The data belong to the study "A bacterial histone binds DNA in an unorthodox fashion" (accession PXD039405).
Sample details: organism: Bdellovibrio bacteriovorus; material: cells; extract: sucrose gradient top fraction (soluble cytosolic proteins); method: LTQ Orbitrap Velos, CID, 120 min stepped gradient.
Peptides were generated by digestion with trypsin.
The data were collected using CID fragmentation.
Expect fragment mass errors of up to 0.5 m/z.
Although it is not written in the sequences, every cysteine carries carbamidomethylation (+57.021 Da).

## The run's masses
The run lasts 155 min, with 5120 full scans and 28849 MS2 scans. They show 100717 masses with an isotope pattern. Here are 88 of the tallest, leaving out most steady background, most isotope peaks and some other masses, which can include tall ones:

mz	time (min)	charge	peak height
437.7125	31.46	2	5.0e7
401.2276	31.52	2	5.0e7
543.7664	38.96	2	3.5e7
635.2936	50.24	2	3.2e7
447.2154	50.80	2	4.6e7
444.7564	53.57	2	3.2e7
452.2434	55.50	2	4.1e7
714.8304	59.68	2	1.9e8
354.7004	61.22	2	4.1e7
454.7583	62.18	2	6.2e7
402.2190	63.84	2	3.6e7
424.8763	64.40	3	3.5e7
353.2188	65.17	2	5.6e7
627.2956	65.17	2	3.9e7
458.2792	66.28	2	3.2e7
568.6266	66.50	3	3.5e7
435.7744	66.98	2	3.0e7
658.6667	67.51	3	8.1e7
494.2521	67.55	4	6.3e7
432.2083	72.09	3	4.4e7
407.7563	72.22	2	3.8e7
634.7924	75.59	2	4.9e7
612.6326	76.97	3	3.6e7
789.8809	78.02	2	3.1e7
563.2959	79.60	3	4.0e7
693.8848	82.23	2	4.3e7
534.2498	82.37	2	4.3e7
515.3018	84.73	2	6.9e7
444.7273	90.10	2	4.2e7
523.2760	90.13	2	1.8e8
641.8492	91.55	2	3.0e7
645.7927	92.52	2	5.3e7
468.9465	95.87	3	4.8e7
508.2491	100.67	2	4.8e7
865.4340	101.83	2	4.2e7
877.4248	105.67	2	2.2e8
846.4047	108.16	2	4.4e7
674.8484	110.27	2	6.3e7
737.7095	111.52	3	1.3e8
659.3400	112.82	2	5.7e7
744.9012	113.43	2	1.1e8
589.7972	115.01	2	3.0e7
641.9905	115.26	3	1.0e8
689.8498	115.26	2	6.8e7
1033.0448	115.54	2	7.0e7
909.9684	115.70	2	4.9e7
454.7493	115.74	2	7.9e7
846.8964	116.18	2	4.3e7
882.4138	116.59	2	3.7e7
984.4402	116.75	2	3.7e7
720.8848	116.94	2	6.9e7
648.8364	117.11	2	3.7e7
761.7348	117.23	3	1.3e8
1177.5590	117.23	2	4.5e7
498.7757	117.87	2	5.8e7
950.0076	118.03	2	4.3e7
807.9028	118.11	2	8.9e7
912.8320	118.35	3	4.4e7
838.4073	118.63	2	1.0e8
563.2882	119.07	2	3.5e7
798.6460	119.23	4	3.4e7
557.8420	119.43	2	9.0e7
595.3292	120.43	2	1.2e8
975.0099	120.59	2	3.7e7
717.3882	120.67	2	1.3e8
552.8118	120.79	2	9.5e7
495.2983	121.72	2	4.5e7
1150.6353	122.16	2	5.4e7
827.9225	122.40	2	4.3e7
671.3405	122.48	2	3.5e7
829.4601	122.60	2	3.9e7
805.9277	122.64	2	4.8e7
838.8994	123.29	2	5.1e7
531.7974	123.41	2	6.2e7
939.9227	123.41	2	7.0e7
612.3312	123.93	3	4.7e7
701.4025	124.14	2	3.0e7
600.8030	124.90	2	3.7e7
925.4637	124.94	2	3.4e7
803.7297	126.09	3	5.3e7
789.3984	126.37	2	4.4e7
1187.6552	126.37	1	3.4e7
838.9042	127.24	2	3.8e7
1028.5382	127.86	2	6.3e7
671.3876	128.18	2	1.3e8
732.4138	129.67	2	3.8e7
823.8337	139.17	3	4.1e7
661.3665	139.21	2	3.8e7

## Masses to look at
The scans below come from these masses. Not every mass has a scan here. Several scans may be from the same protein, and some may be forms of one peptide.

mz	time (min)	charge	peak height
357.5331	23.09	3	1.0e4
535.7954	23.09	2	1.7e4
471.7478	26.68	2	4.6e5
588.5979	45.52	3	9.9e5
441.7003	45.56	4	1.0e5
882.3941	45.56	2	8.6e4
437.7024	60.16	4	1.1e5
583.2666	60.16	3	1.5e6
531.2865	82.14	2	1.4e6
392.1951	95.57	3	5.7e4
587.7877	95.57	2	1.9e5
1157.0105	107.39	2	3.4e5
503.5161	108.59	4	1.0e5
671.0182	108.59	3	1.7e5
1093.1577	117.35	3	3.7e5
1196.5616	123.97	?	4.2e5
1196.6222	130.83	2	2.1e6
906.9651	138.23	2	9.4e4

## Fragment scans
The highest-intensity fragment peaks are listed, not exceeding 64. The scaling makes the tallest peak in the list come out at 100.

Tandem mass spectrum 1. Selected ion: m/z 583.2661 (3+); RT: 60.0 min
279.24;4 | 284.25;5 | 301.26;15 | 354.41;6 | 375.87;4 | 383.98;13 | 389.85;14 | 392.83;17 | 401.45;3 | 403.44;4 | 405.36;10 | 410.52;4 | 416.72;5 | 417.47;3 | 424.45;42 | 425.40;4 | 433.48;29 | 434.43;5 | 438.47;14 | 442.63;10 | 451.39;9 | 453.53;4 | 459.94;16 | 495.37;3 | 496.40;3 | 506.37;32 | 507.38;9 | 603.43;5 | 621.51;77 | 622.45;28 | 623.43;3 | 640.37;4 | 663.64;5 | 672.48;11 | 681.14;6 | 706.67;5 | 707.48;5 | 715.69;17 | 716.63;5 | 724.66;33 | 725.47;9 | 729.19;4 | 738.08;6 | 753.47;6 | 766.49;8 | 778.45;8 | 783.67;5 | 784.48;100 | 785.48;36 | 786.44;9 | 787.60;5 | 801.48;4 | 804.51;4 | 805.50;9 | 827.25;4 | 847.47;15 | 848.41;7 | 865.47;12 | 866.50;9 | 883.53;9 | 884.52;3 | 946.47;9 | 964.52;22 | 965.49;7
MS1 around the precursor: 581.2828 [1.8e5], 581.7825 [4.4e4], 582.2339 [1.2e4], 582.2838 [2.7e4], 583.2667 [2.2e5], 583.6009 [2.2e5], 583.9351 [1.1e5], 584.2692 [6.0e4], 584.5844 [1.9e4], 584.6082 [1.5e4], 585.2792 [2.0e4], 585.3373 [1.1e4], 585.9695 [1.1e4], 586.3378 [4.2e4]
Labelled peaks:
m/z 405.36: y3
m/z 506.37: y4
m/z 621.51: y5
m/z 784.48: y6
m/z 392.83: y6^2
m/z 883.53: y7
m/z 724.66: y13^2
m/z 301.26: b2
m/z 778.45: b7
m/z 389.85: b7^2
m/z 865.47: b8
m/z 964.52: b9
m/z 672.48: b12^2
m/z 738.08: b13^2
m/z 603.43: y5-H2O
m/z 766.49: y6-H2O
m/z 847.47: b8-H2O
m/z 424.45: b8-H2O^2
m/z 946.47: b9-H2O
m/z 433.48: b8^2 or y7-H2O^2
m/z 622.45: y5 13C
m/z 785.48: y6 13C
m/z 848.41: b8-H2O 13C
m/z 884.52: y7 13C
m/z 965.49: b9 13C
Best match: YHPHGDASVYDTMVR (confidence 0.99)
Source protein: DNA gyrase subunit A (gyrA, Q6MRR7)

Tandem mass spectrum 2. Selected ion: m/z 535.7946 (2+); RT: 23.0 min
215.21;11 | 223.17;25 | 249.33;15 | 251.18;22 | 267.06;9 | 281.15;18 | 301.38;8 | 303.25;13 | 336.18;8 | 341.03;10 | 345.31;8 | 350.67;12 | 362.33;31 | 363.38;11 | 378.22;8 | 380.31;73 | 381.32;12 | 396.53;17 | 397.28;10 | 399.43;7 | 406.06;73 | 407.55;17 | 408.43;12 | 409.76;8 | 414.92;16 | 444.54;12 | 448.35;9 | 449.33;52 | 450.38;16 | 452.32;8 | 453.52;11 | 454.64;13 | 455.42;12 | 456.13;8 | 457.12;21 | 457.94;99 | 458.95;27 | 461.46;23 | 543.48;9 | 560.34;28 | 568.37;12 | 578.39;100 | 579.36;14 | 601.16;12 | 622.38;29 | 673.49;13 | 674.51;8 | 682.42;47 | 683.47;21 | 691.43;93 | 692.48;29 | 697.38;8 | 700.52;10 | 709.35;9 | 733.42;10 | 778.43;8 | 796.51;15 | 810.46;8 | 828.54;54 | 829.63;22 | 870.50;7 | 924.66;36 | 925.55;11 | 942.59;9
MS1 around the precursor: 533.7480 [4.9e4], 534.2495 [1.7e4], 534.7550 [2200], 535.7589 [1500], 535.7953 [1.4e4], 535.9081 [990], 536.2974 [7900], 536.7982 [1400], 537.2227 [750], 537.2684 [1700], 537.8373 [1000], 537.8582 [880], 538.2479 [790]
Labelled peaks:
m/z 362.33: y3
m/z 449.33: y4
m/z 578.39: y5
m/z 691.43: y6
m/z 828.54: y7
m/z 414.92: y7^2
m/z 380.31: b3
m/z 622.38: b5
m/z 709.35: b6
m/z 796.51: b7
m/z 924.66: b8
m/z 345.31: y3-NH3
m/z 560.34: y5-H2O
m/z 673.49: y6-H2O
m/z 810.46: y7-H2O
m/z 778.43: b7-H2O
m/z 215.21: a2
m/z 381.32: b3 13C
m/z 450.38: y4 13C
m/z 579.36: y5 13C
m/z 692.48: y6 13C
m/z 829.63: y7 13C
m/z 925.55: b8 13C
Best match: LEHIESSKK (confidence 0.99)
Source protein: HTH lysR-type domain-containing protein (Bd0421, Q6MQN9)

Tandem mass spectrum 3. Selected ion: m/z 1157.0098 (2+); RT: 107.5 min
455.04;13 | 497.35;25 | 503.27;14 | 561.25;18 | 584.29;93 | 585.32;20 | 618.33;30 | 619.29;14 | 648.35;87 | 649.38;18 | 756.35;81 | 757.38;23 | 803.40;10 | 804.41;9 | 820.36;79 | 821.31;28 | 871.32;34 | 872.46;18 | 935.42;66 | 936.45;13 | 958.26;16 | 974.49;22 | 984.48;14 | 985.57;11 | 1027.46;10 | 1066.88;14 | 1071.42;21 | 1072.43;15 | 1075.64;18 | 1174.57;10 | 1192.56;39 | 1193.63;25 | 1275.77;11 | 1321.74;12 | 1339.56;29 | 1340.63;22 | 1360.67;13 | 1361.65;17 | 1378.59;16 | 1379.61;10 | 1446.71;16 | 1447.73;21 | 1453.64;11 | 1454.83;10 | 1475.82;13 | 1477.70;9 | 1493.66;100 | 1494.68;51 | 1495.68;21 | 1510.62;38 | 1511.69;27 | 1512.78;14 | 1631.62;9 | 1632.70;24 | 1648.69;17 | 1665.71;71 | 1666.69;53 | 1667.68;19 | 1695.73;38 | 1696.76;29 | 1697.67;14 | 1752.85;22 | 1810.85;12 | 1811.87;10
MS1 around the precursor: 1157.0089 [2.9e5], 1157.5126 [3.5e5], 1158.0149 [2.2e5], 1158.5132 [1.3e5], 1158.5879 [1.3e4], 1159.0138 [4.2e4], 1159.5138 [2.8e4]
Labelled peaks:
m/z 561.25: y5
m/z 648.35: y6
m/z 820.36: y8
m/z 935.42: y9
m/z 1192.56: y12
m/z 1339.56: y13
m/z 1453.64: y14
m/z 1510.62: y15
m/z 1695.73: y17
m/z 1810.85: y18
m/z 1075.64: y21^2
m/z 503.27: b4
m/z 618.33: b5
m/z 803.40: b7
m/z 974.49: b9
m/z 1378.59: b13
m/z 1493.66: b14
m/z 1665.71: b16
m/z 1752.85: b17
m/z 1174.57: y12-H2O
m/z 1360.67: b13-H2O
m/z 1361.65: b13-NH3
m/z 1648.69: b16-NH3
m/z 619.29: b5 13C
m/z 649.38: y6 13C
m/z 821.31: y8 13C
m/z 936.45: y9 13C
m/z 1193.63: y12 13C
m/z 1340.63: y13 13C
m/z 1379.61: b13 13C
m/z 1454.83: y14 13C
m/z 1494.68: b14 13C
m/z 1511.69: y15 13C
m/z 1666.69: b16 13C
m/z 1696.76: y17 13C
m/z 1811.87: y18 13C
Best match: YPLEDGQGNFGSIDGDSPAAM[Oxidation]R (confidence 0.99)
Source protein: DNA gyrase subunit A (gyrA, Q6MRR7)

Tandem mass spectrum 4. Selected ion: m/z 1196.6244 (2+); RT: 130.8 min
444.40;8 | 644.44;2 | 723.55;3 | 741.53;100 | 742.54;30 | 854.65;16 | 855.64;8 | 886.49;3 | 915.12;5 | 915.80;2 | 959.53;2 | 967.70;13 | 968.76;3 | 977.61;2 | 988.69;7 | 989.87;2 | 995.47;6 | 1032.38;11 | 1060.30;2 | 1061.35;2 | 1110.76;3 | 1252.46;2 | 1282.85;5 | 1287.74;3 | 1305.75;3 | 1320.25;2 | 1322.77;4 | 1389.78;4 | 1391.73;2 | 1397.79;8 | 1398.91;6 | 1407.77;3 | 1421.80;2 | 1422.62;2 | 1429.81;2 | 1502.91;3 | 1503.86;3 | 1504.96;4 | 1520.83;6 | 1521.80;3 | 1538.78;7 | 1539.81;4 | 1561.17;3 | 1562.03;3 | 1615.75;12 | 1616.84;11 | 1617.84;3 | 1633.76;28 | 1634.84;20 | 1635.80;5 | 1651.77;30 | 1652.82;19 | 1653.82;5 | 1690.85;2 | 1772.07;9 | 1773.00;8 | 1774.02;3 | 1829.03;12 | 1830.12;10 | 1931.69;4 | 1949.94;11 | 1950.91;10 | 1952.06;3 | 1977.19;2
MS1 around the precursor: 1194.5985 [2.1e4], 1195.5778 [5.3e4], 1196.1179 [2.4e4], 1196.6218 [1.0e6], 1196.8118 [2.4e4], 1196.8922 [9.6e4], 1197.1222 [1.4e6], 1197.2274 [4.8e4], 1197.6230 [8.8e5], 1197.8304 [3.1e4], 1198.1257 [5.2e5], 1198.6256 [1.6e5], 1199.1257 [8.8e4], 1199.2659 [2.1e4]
Labelled peaks:
m/z 444.40: y4
m/z 644.44: y6
m/z 741.53: y7
m/z 854.65: y8
m/z 967.70: y9
m/z 1282.85: y12
m/z 1397.79: y13
m/z 1772.07: y16
m/z 886.49: y16^2
m/z 1829.03: y17
m/z 915.12: y17^2
m/z 988.69: y18^2
m/z 1032.38: y19^2
m/z 995.47: b9
m/z 1538.78: b14
m/z 1651.77: b15
m/z 723.55: y7-H2O
m/z 977.61: b9-H2O
m/z 1407.77: b13-H2O
m/z 1520.83: b14-H2O
m/z 1633.76: b15-H2O
m/z 742.54: y7 13C
m/z 855.64: y8 13C
m/z 968.76: y9 13C
m/z 1398.91: y13 13C
m/z 1539.81: b14 13C
m/z 1652.82: b15 13C
m/z 1773.00: y16 13C
m/z 1830.12: y17 13C
Best match: ETVSFGPNYDDSLLIPTVLPSK (confidence 0.99)
Source protein: DNA gyrase subunit A (gyrA, Q6MRR7)

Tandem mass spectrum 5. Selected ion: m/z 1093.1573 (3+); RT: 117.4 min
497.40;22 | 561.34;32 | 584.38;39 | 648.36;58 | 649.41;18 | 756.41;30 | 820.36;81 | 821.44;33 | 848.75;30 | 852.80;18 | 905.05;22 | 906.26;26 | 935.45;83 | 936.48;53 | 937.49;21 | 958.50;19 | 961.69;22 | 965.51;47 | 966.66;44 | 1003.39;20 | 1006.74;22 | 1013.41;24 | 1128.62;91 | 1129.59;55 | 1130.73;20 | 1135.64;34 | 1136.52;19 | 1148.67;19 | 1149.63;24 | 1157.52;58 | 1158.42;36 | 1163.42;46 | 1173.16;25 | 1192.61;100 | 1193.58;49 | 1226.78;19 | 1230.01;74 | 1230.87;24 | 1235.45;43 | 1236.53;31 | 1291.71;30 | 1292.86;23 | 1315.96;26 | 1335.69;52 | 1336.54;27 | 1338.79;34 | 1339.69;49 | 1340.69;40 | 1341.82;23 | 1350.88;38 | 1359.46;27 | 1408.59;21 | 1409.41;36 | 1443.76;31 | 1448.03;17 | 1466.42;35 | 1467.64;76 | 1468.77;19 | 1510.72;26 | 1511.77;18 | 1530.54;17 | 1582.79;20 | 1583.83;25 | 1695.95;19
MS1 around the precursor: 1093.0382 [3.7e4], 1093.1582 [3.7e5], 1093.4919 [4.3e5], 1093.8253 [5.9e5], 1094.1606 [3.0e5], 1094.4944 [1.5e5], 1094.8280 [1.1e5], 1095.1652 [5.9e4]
Relative to scan 3, this peptide measures about 964.45 Da heavier. Shared peaks include scan 3's y5, y6, y8, y9, y12, y13, y15 and y17. Moved by the same mass: scan 3's b4 to 1467.64 (b12 here), b5 to 1582.79 (b13 here).
Labelled peaks:
m/z 561.34: y5
m/z 648.36: y6
m/z 820.36: y8
m/z 935.45: y9
m/z 1135.64: y11
m/z 1192.61: y12
m/z 1339.69: y13
m/z 1510.72: y15
m/z 1695.95: y17
m/z 848.75: y17^2
m/z 906.26: y18^2
m/z 1235.45: y23^2
m/z 1291.71: y24^2
m/z 1408.59: y26^2
m/z 1466.42: y27^2
m/z 1530.54: y28^2
m/z 965.51: b8
m/z 1128.62: b9
m/z 1338.79: b11
m/z 1467.64: b12
m/z 1582.79: b13
m/z 1230.01: b22^2
m/z 1315.96: b24^2
m/z 1359.46: b25^2
m/z 649.41: y6 13C
m/z 821.44: y8 13C
m/z 936.48: y9 13C
m/z 1129.59: b9 13C
m/z 1136.52: y11 13C
m/z 1193.58: y12 13C
m/z 1340.69: y13 13C
m/z 1468.77: b12 13C
m/z 1511.77: y15 13C
Best match: M[Oxidation]AQDFSLRYPLEDGQGNFGSIDGDSPAAM[Oxidation]R (confidence 0.99)
Source protein: DNA gyrase subunit A (gyrA, Q6MRR7)

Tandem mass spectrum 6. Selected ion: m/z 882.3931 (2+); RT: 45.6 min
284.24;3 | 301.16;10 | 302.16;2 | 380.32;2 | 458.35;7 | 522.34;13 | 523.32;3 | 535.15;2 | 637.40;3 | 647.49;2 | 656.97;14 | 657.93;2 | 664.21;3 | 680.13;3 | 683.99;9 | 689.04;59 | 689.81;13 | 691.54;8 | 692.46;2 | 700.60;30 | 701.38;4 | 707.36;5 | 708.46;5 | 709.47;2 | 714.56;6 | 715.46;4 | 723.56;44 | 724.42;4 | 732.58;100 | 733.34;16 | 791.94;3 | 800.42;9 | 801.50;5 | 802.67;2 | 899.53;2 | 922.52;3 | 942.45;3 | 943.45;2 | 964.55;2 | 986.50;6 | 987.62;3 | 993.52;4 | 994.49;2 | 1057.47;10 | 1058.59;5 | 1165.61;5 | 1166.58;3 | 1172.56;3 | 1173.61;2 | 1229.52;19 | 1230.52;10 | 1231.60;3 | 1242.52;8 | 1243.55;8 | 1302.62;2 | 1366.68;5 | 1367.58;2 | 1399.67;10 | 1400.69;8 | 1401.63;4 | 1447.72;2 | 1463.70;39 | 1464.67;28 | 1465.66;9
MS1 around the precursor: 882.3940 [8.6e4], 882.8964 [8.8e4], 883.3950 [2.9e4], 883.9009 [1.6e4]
Compared with scan 1, this peptide measures about 16.00 Da heavier. The peaks in common include that scan's b2 and b9. Moved by the same mass, divided by the ion's charge: that scan's y4 to 522.34, y5 to 637.40, y6 to 800.42, y13^2 to 732.58.
Labelled peaks:
m/z 522.34: y4
m/z 637.40: y5
m/z 800.42: y6
m/z 986.50: y8
m/z 1057.47: y9
m/z 1172.56: y10
m/z 1229.52: y11
m/z 1366.68: y12
m/z 683.99: y12^2
m/z 1463.70: y13
m/z 732.58: y13^2
m/z 301.16: b2
m/z 535.15: b4
m/z 707.36: b6
m/z 964.55: b9
m/z 1242.52: b11
m/z 723.56: y13-H2O^2
m/z 791.94: y14-H2O^2
m/z 523.32: y4 13C
m/z 801.50: y6 13C
m/z 987.62: y8 13C
m/z 1058.59: y9 13C
m/z 1173.61: y10 13C
m/z 1230.52: y11 13C
m/z 1243.55: b11 13C
m/z 1367.58: y12 13C
m/z 1464.67: y13 13C
Best match: YHPHGDASVYDTM[Oxidation]VR (confidence 0.99)
Source protein: DNA gyrase subunit A (gyrA, Q6MRR7)

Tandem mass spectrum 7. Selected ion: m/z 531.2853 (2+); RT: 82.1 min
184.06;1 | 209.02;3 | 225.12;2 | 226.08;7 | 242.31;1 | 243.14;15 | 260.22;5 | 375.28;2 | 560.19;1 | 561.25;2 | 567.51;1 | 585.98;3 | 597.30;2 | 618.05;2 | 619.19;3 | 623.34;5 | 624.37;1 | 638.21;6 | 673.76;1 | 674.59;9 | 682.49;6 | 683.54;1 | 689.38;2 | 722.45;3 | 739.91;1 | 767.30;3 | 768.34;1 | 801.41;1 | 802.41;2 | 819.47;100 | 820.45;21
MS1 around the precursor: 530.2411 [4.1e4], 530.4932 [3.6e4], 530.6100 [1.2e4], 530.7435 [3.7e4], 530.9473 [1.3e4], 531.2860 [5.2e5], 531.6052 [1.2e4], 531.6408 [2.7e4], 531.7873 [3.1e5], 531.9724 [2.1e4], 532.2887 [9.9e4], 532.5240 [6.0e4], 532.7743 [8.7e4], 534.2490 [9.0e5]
Labelled peaks:
m/z 260.22: y2
m/z 375.28: y3
m/z 623.34: y5
m/z 722.45: y6
m/z 819.47: y7
m/z 243.14: b2
m/z 802.41: b7
m/z 226.08: b2-NH3
m/z 624.37: y5 13C
m/z 820.45: y7 13C
Best match: NQPVTFDLK (confidence 0.99)
Source protein: DNA gyrase subunit A (gyrA, Q6MRR7)

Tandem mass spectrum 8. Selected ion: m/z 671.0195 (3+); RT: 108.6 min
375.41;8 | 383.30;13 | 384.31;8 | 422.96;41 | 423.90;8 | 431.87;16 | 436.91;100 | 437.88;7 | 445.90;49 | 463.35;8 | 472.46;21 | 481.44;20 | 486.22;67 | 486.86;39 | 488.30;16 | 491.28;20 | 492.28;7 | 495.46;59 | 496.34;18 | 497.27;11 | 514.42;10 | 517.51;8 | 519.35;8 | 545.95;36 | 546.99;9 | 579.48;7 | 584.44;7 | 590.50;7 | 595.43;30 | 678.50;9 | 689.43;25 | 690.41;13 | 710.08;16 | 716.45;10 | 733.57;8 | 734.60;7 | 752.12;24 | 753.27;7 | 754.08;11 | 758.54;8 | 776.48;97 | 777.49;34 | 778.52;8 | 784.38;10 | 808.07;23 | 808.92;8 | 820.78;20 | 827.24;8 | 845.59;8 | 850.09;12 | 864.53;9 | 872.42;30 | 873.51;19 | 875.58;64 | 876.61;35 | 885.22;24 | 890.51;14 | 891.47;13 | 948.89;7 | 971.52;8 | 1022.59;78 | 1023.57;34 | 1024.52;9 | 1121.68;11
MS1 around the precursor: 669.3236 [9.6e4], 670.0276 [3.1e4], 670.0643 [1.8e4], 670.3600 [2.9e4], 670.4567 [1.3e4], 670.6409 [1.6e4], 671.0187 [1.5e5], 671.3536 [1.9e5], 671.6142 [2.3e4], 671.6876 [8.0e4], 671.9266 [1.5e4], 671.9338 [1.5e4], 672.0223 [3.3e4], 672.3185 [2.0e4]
Labelled peaks:
m/z 375.41: y3
m/z 488.30: y4
m/z 689.43: y6
m/z 776.48: y7
m/z 875.58: y8
m/z 1022.59: y9
m/z 1121.68: y10
m/z 678.50: y12^2
m/z 752.12: y13^2
m/z 820.78: y14^2
m/z 885.22: y15^2
m/z 590.50: y15^3
m/z 890.51: b7
m/z 445.90: b7^2
m/z 495.46: b8^2
m/z 758.54: y7-H2O
m/z 491.28: b4-H2O
m/z 872.42: b7-H2O
m/z 971.52: b8-H2O
m/z 710.08: b12-H2O^2
m/z 492.28: b4-H2O 13C
m/z 690.41: y6 13C
m/z 777.49: y7 13C
m/z 873.51: b7-H2O 13C
m/z 876.61: y8 13C
m/z 1023.57: y9 13C
Best match: ELEHFPHVFVSNSLSIR (confidence 0.99)
Source protein: HTH lysR-type domain-containing protein (Bd0421, Q6MQN9)

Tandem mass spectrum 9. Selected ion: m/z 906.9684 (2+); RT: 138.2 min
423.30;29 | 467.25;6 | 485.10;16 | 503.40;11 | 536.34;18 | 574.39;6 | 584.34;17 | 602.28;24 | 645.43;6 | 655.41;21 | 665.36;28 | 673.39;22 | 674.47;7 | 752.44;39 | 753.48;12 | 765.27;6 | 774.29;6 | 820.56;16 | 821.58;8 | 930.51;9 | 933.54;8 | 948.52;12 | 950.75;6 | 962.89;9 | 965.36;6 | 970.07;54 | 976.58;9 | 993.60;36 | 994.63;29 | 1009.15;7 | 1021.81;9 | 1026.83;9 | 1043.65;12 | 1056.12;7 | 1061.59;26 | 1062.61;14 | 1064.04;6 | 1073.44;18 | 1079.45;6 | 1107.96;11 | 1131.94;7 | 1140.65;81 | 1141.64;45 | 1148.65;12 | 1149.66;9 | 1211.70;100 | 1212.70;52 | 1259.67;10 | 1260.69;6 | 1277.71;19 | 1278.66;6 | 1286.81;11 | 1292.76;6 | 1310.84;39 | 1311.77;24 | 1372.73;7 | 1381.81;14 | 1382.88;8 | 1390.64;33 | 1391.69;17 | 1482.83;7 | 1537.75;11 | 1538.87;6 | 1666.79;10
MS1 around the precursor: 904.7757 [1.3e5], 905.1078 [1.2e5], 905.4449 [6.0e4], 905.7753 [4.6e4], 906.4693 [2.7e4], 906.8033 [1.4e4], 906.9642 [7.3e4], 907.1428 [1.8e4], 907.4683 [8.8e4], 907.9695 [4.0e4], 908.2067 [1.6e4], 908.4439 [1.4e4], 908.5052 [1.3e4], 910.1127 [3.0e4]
Labelled peaks:
m/z 423.30: y3
m/z 536.34: y4
m/z 665.36: y5
m/z 752.44: y6
m/z 993.60: y8
m/z 1140.65: y9
m/z 1211.70: y10
m/z 1310.84: y11
m/z 1381.81: y12
m/z 1482.83: y13
m/z 503.40: b5
m/z 602.28: b6
m/z 673.39: b7
m/z 820.56: b8
m/z 948.52: b9
m/z 1061.59: b10
m/z 1148.65: b11
m/z 1277.71: b12
m/z 1390.64: b13
m/z 1537.75: b14
m/z 1666.79: b15
m/z 976.58: y8-NH3
m/z 1292.76: y11-H2O
m/z 584.34: b6-H2O
m/z 655.41: b7-H2O
m/z 930.51: b9-H2O
m/z 1043.65: b10-H2O
m/z 1259.67: b12-H2O
m/z 1372.73: b13-H2O
m/z 574.39: a6
m/z 645.43: a7
m/z 674.47: b7 13C
m/z 753.48: y6 13C
m/z 821.58: b8 13C
m/z 994.63: y8 13C
m/z 1062.61: b10 13C
m/z 1141.64: y9 13C
m/z 1149.66: b11 13C
m/z 1212.70: y10 13C
m/z 1278.66: b12 13C
m/z 1311.77: y11 13C
m/z 1382.88: y12 13C
m/z 1391.69: b13 13C
m/z 1538.87: b14 13C
Best match: SGWTAVAFQLSEIFEK (confidence 0.99)
Source protein: HTH lysR-type domain-containing protein (Bd0421, Q6MQN9)

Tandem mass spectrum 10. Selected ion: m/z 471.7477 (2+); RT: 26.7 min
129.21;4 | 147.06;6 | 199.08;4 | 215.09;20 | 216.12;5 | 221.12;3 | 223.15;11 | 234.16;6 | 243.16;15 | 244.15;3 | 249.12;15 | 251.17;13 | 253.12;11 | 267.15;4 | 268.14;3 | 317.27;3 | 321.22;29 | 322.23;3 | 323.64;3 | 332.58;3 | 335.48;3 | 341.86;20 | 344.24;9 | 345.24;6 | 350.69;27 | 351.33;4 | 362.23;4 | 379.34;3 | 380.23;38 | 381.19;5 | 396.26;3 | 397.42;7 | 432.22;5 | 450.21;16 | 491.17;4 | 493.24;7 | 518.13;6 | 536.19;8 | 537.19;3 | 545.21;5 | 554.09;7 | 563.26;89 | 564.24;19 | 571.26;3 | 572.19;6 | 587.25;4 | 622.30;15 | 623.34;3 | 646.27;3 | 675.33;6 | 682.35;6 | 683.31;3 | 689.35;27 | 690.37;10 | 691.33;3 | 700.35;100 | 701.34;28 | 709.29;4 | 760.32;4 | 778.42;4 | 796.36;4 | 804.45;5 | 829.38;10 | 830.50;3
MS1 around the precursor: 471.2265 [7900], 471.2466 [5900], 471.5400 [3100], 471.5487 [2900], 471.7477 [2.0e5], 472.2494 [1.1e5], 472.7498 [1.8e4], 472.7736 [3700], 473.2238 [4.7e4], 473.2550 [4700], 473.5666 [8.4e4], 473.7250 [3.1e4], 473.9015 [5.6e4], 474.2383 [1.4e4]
Against scan 2, this peptide measures about 128.09 Da lighter. Shared peaks include scan 2's b3, b5, b6 and b7. Moved by the same mass: that scan's y3 to 234.16 (y2 here), y4 to 321.22 (y3 here), y5 to 450.21 (y4 here), y6 to 563.26 (y5 here), y7 to 700.35 (y6 here).
Labelled peaks:
m/z 147.06: y1
m/z 234.16: y2
m/z 321.22: y3
m/z 450.21: y4
m/z 563.26: y5
m/z 700.35: y6
m/z 350.69: y6^2
m/z 829.38: y7
m/z 243.16: b2
m/z 380.23: b3
m/z 493.24: b4
m/z 622.30: b5
m/z 709.29: b6
m/z 796.36: b7
m/z 432.22: y4-H2O
m/z 545.21: y5-H2O
m/z 682.35: y6-H2O
m/z 341.86: y6-H2O^2
m/z 362.23: b3-H2O
m/z 778.42: b7-H2O
m/z 215.09: a2
m/z 381.19: b3 13C
m/z 564.24: y5 13C
m/z 623.34: b5 13C
m/z 701.34: y6 13C
m/z 830.50: y7 13C
Best match: LEHIESSK (confidence 0.99)
Source protein: HTH lysR-type domain-containing protein (Bd0421, Q6MQN9)

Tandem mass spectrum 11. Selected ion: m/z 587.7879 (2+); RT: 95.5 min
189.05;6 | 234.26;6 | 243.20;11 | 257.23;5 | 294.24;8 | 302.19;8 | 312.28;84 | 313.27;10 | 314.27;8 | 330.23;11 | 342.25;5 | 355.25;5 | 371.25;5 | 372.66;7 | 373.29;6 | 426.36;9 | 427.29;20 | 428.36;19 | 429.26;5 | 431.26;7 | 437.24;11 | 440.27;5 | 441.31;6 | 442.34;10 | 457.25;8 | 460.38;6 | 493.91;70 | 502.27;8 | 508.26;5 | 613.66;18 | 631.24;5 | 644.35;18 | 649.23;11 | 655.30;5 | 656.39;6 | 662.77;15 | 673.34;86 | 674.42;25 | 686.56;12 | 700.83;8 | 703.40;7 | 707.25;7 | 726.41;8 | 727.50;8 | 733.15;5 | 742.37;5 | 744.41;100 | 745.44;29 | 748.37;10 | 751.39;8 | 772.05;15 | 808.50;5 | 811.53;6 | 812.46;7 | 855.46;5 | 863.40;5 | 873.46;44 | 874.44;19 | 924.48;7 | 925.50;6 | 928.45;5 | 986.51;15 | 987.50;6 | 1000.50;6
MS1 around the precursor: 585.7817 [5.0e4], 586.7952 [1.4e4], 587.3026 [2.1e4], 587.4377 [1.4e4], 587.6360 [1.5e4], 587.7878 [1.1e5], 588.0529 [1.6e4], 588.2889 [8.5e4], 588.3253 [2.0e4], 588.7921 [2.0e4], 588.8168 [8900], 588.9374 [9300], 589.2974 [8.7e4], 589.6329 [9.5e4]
Labelled peaks:
m/z 312.28: y2
m/z 427.29: y3
m/z 673.34: y5
m/z 744.41: y6
m/z 372.66: y6^2
m/z 873.46: y7
m/z 437.24: y7^2
m/z 986.51: y8
m/z 493.91: y8^2
m/z 189.05: b2
m/z 302.19: b3
m/z 431.26: b4
m/z 502.27: b5
m/z 649.23: b6
m/z 748.37: b7
m/z 863.40: b8
m/z 1000.50: b9
m/z 294.24: y2-H2O
m/z 508.26: y4-H2O
m/z 655.30: y5-H2O
m/z 656.39: y5-NH3
m/z 726.41: y6-H2O
m/z 855.46: y7-H2O
m/z 631.24: b6-H2O
m/z 674.42: y5 13C
m/z 745.44: y6 13C
m/z 874.44: y7 13C
m/z 987.50: y8 13C
Best match: GMLEAFVDHR (confidence 0.99)
Source protein: DNA gyrase subunit A (gyrA, Q6MRR7)

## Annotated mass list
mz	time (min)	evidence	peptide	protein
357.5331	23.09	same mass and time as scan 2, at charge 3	LEHIESSKK	HTH lysR-type domain-containing protein (Q6MQN9)
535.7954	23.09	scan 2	LEHIESSKK	HTH lysR-type domain-containing protein (Q6MQN9)
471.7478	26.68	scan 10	LEHIESSK	HTH lysR-type domain-containing protein (Q6MQN9)
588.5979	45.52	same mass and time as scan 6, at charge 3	YHPHGDASVYDTM[Oxidation]VR	gyrA
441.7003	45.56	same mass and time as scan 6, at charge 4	YHPHGDASVYDTM[Oxidation]VR	gyrA
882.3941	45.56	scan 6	YHPHGDASVYDTM[Oxidation]VR	gyrA
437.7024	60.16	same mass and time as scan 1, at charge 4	YHPHGDASVYDTMVR	gyrA
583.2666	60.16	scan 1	YHPHGDASVYDTMVR	gyrA
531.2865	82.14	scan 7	NQPVTFDLK	gyrA
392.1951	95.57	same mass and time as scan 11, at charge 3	GMLEAFVDHR	gyrA
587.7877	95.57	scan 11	GMLEAFVDHR	gyrA
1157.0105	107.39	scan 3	YPLEDGQGNFGSIDGDSPAAM[Oxidation]R	gyrA
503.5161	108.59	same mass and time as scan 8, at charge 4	ELEHFPHVFVSNSLSIR	HTH lysR-type domain-containing protein (Q6MQN9)
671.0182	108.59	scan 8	ELEHFPHVFVSNSLSIR	HTH lysR-type domain-containing protein (Q6MQN9)
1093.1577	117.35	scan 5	M[Oxidation]AQDFSLRYPLEDGQGNFGSIDGDSPAAM[Oxidation]R	gyrA
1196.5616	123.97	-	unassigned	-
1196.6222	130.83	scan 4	ETVSFGPNYDDSLLIPTVLPSK	gyrA
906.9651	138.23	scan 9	SGWTAVAFQLSEIFEK	HTH lysR-type domain-containing protein (Q6MQN9)

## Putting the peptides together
- Scans 1, 3, 4, 5, 6, 7 and 11: 6 peptides of DNA gyrase subunit A (gyrA, Q6MRR7). These scans cover residues 79-123, 143-164 and 341-359 of its 827 residues.
- Scans 2, 8, 9 and 10: 4 peptides of HTH lysR-type domain-containing protein (Bd0421, Q6MQN9). These scans cover residues 58-73, 166-174 and 190-206 of its 256 residues.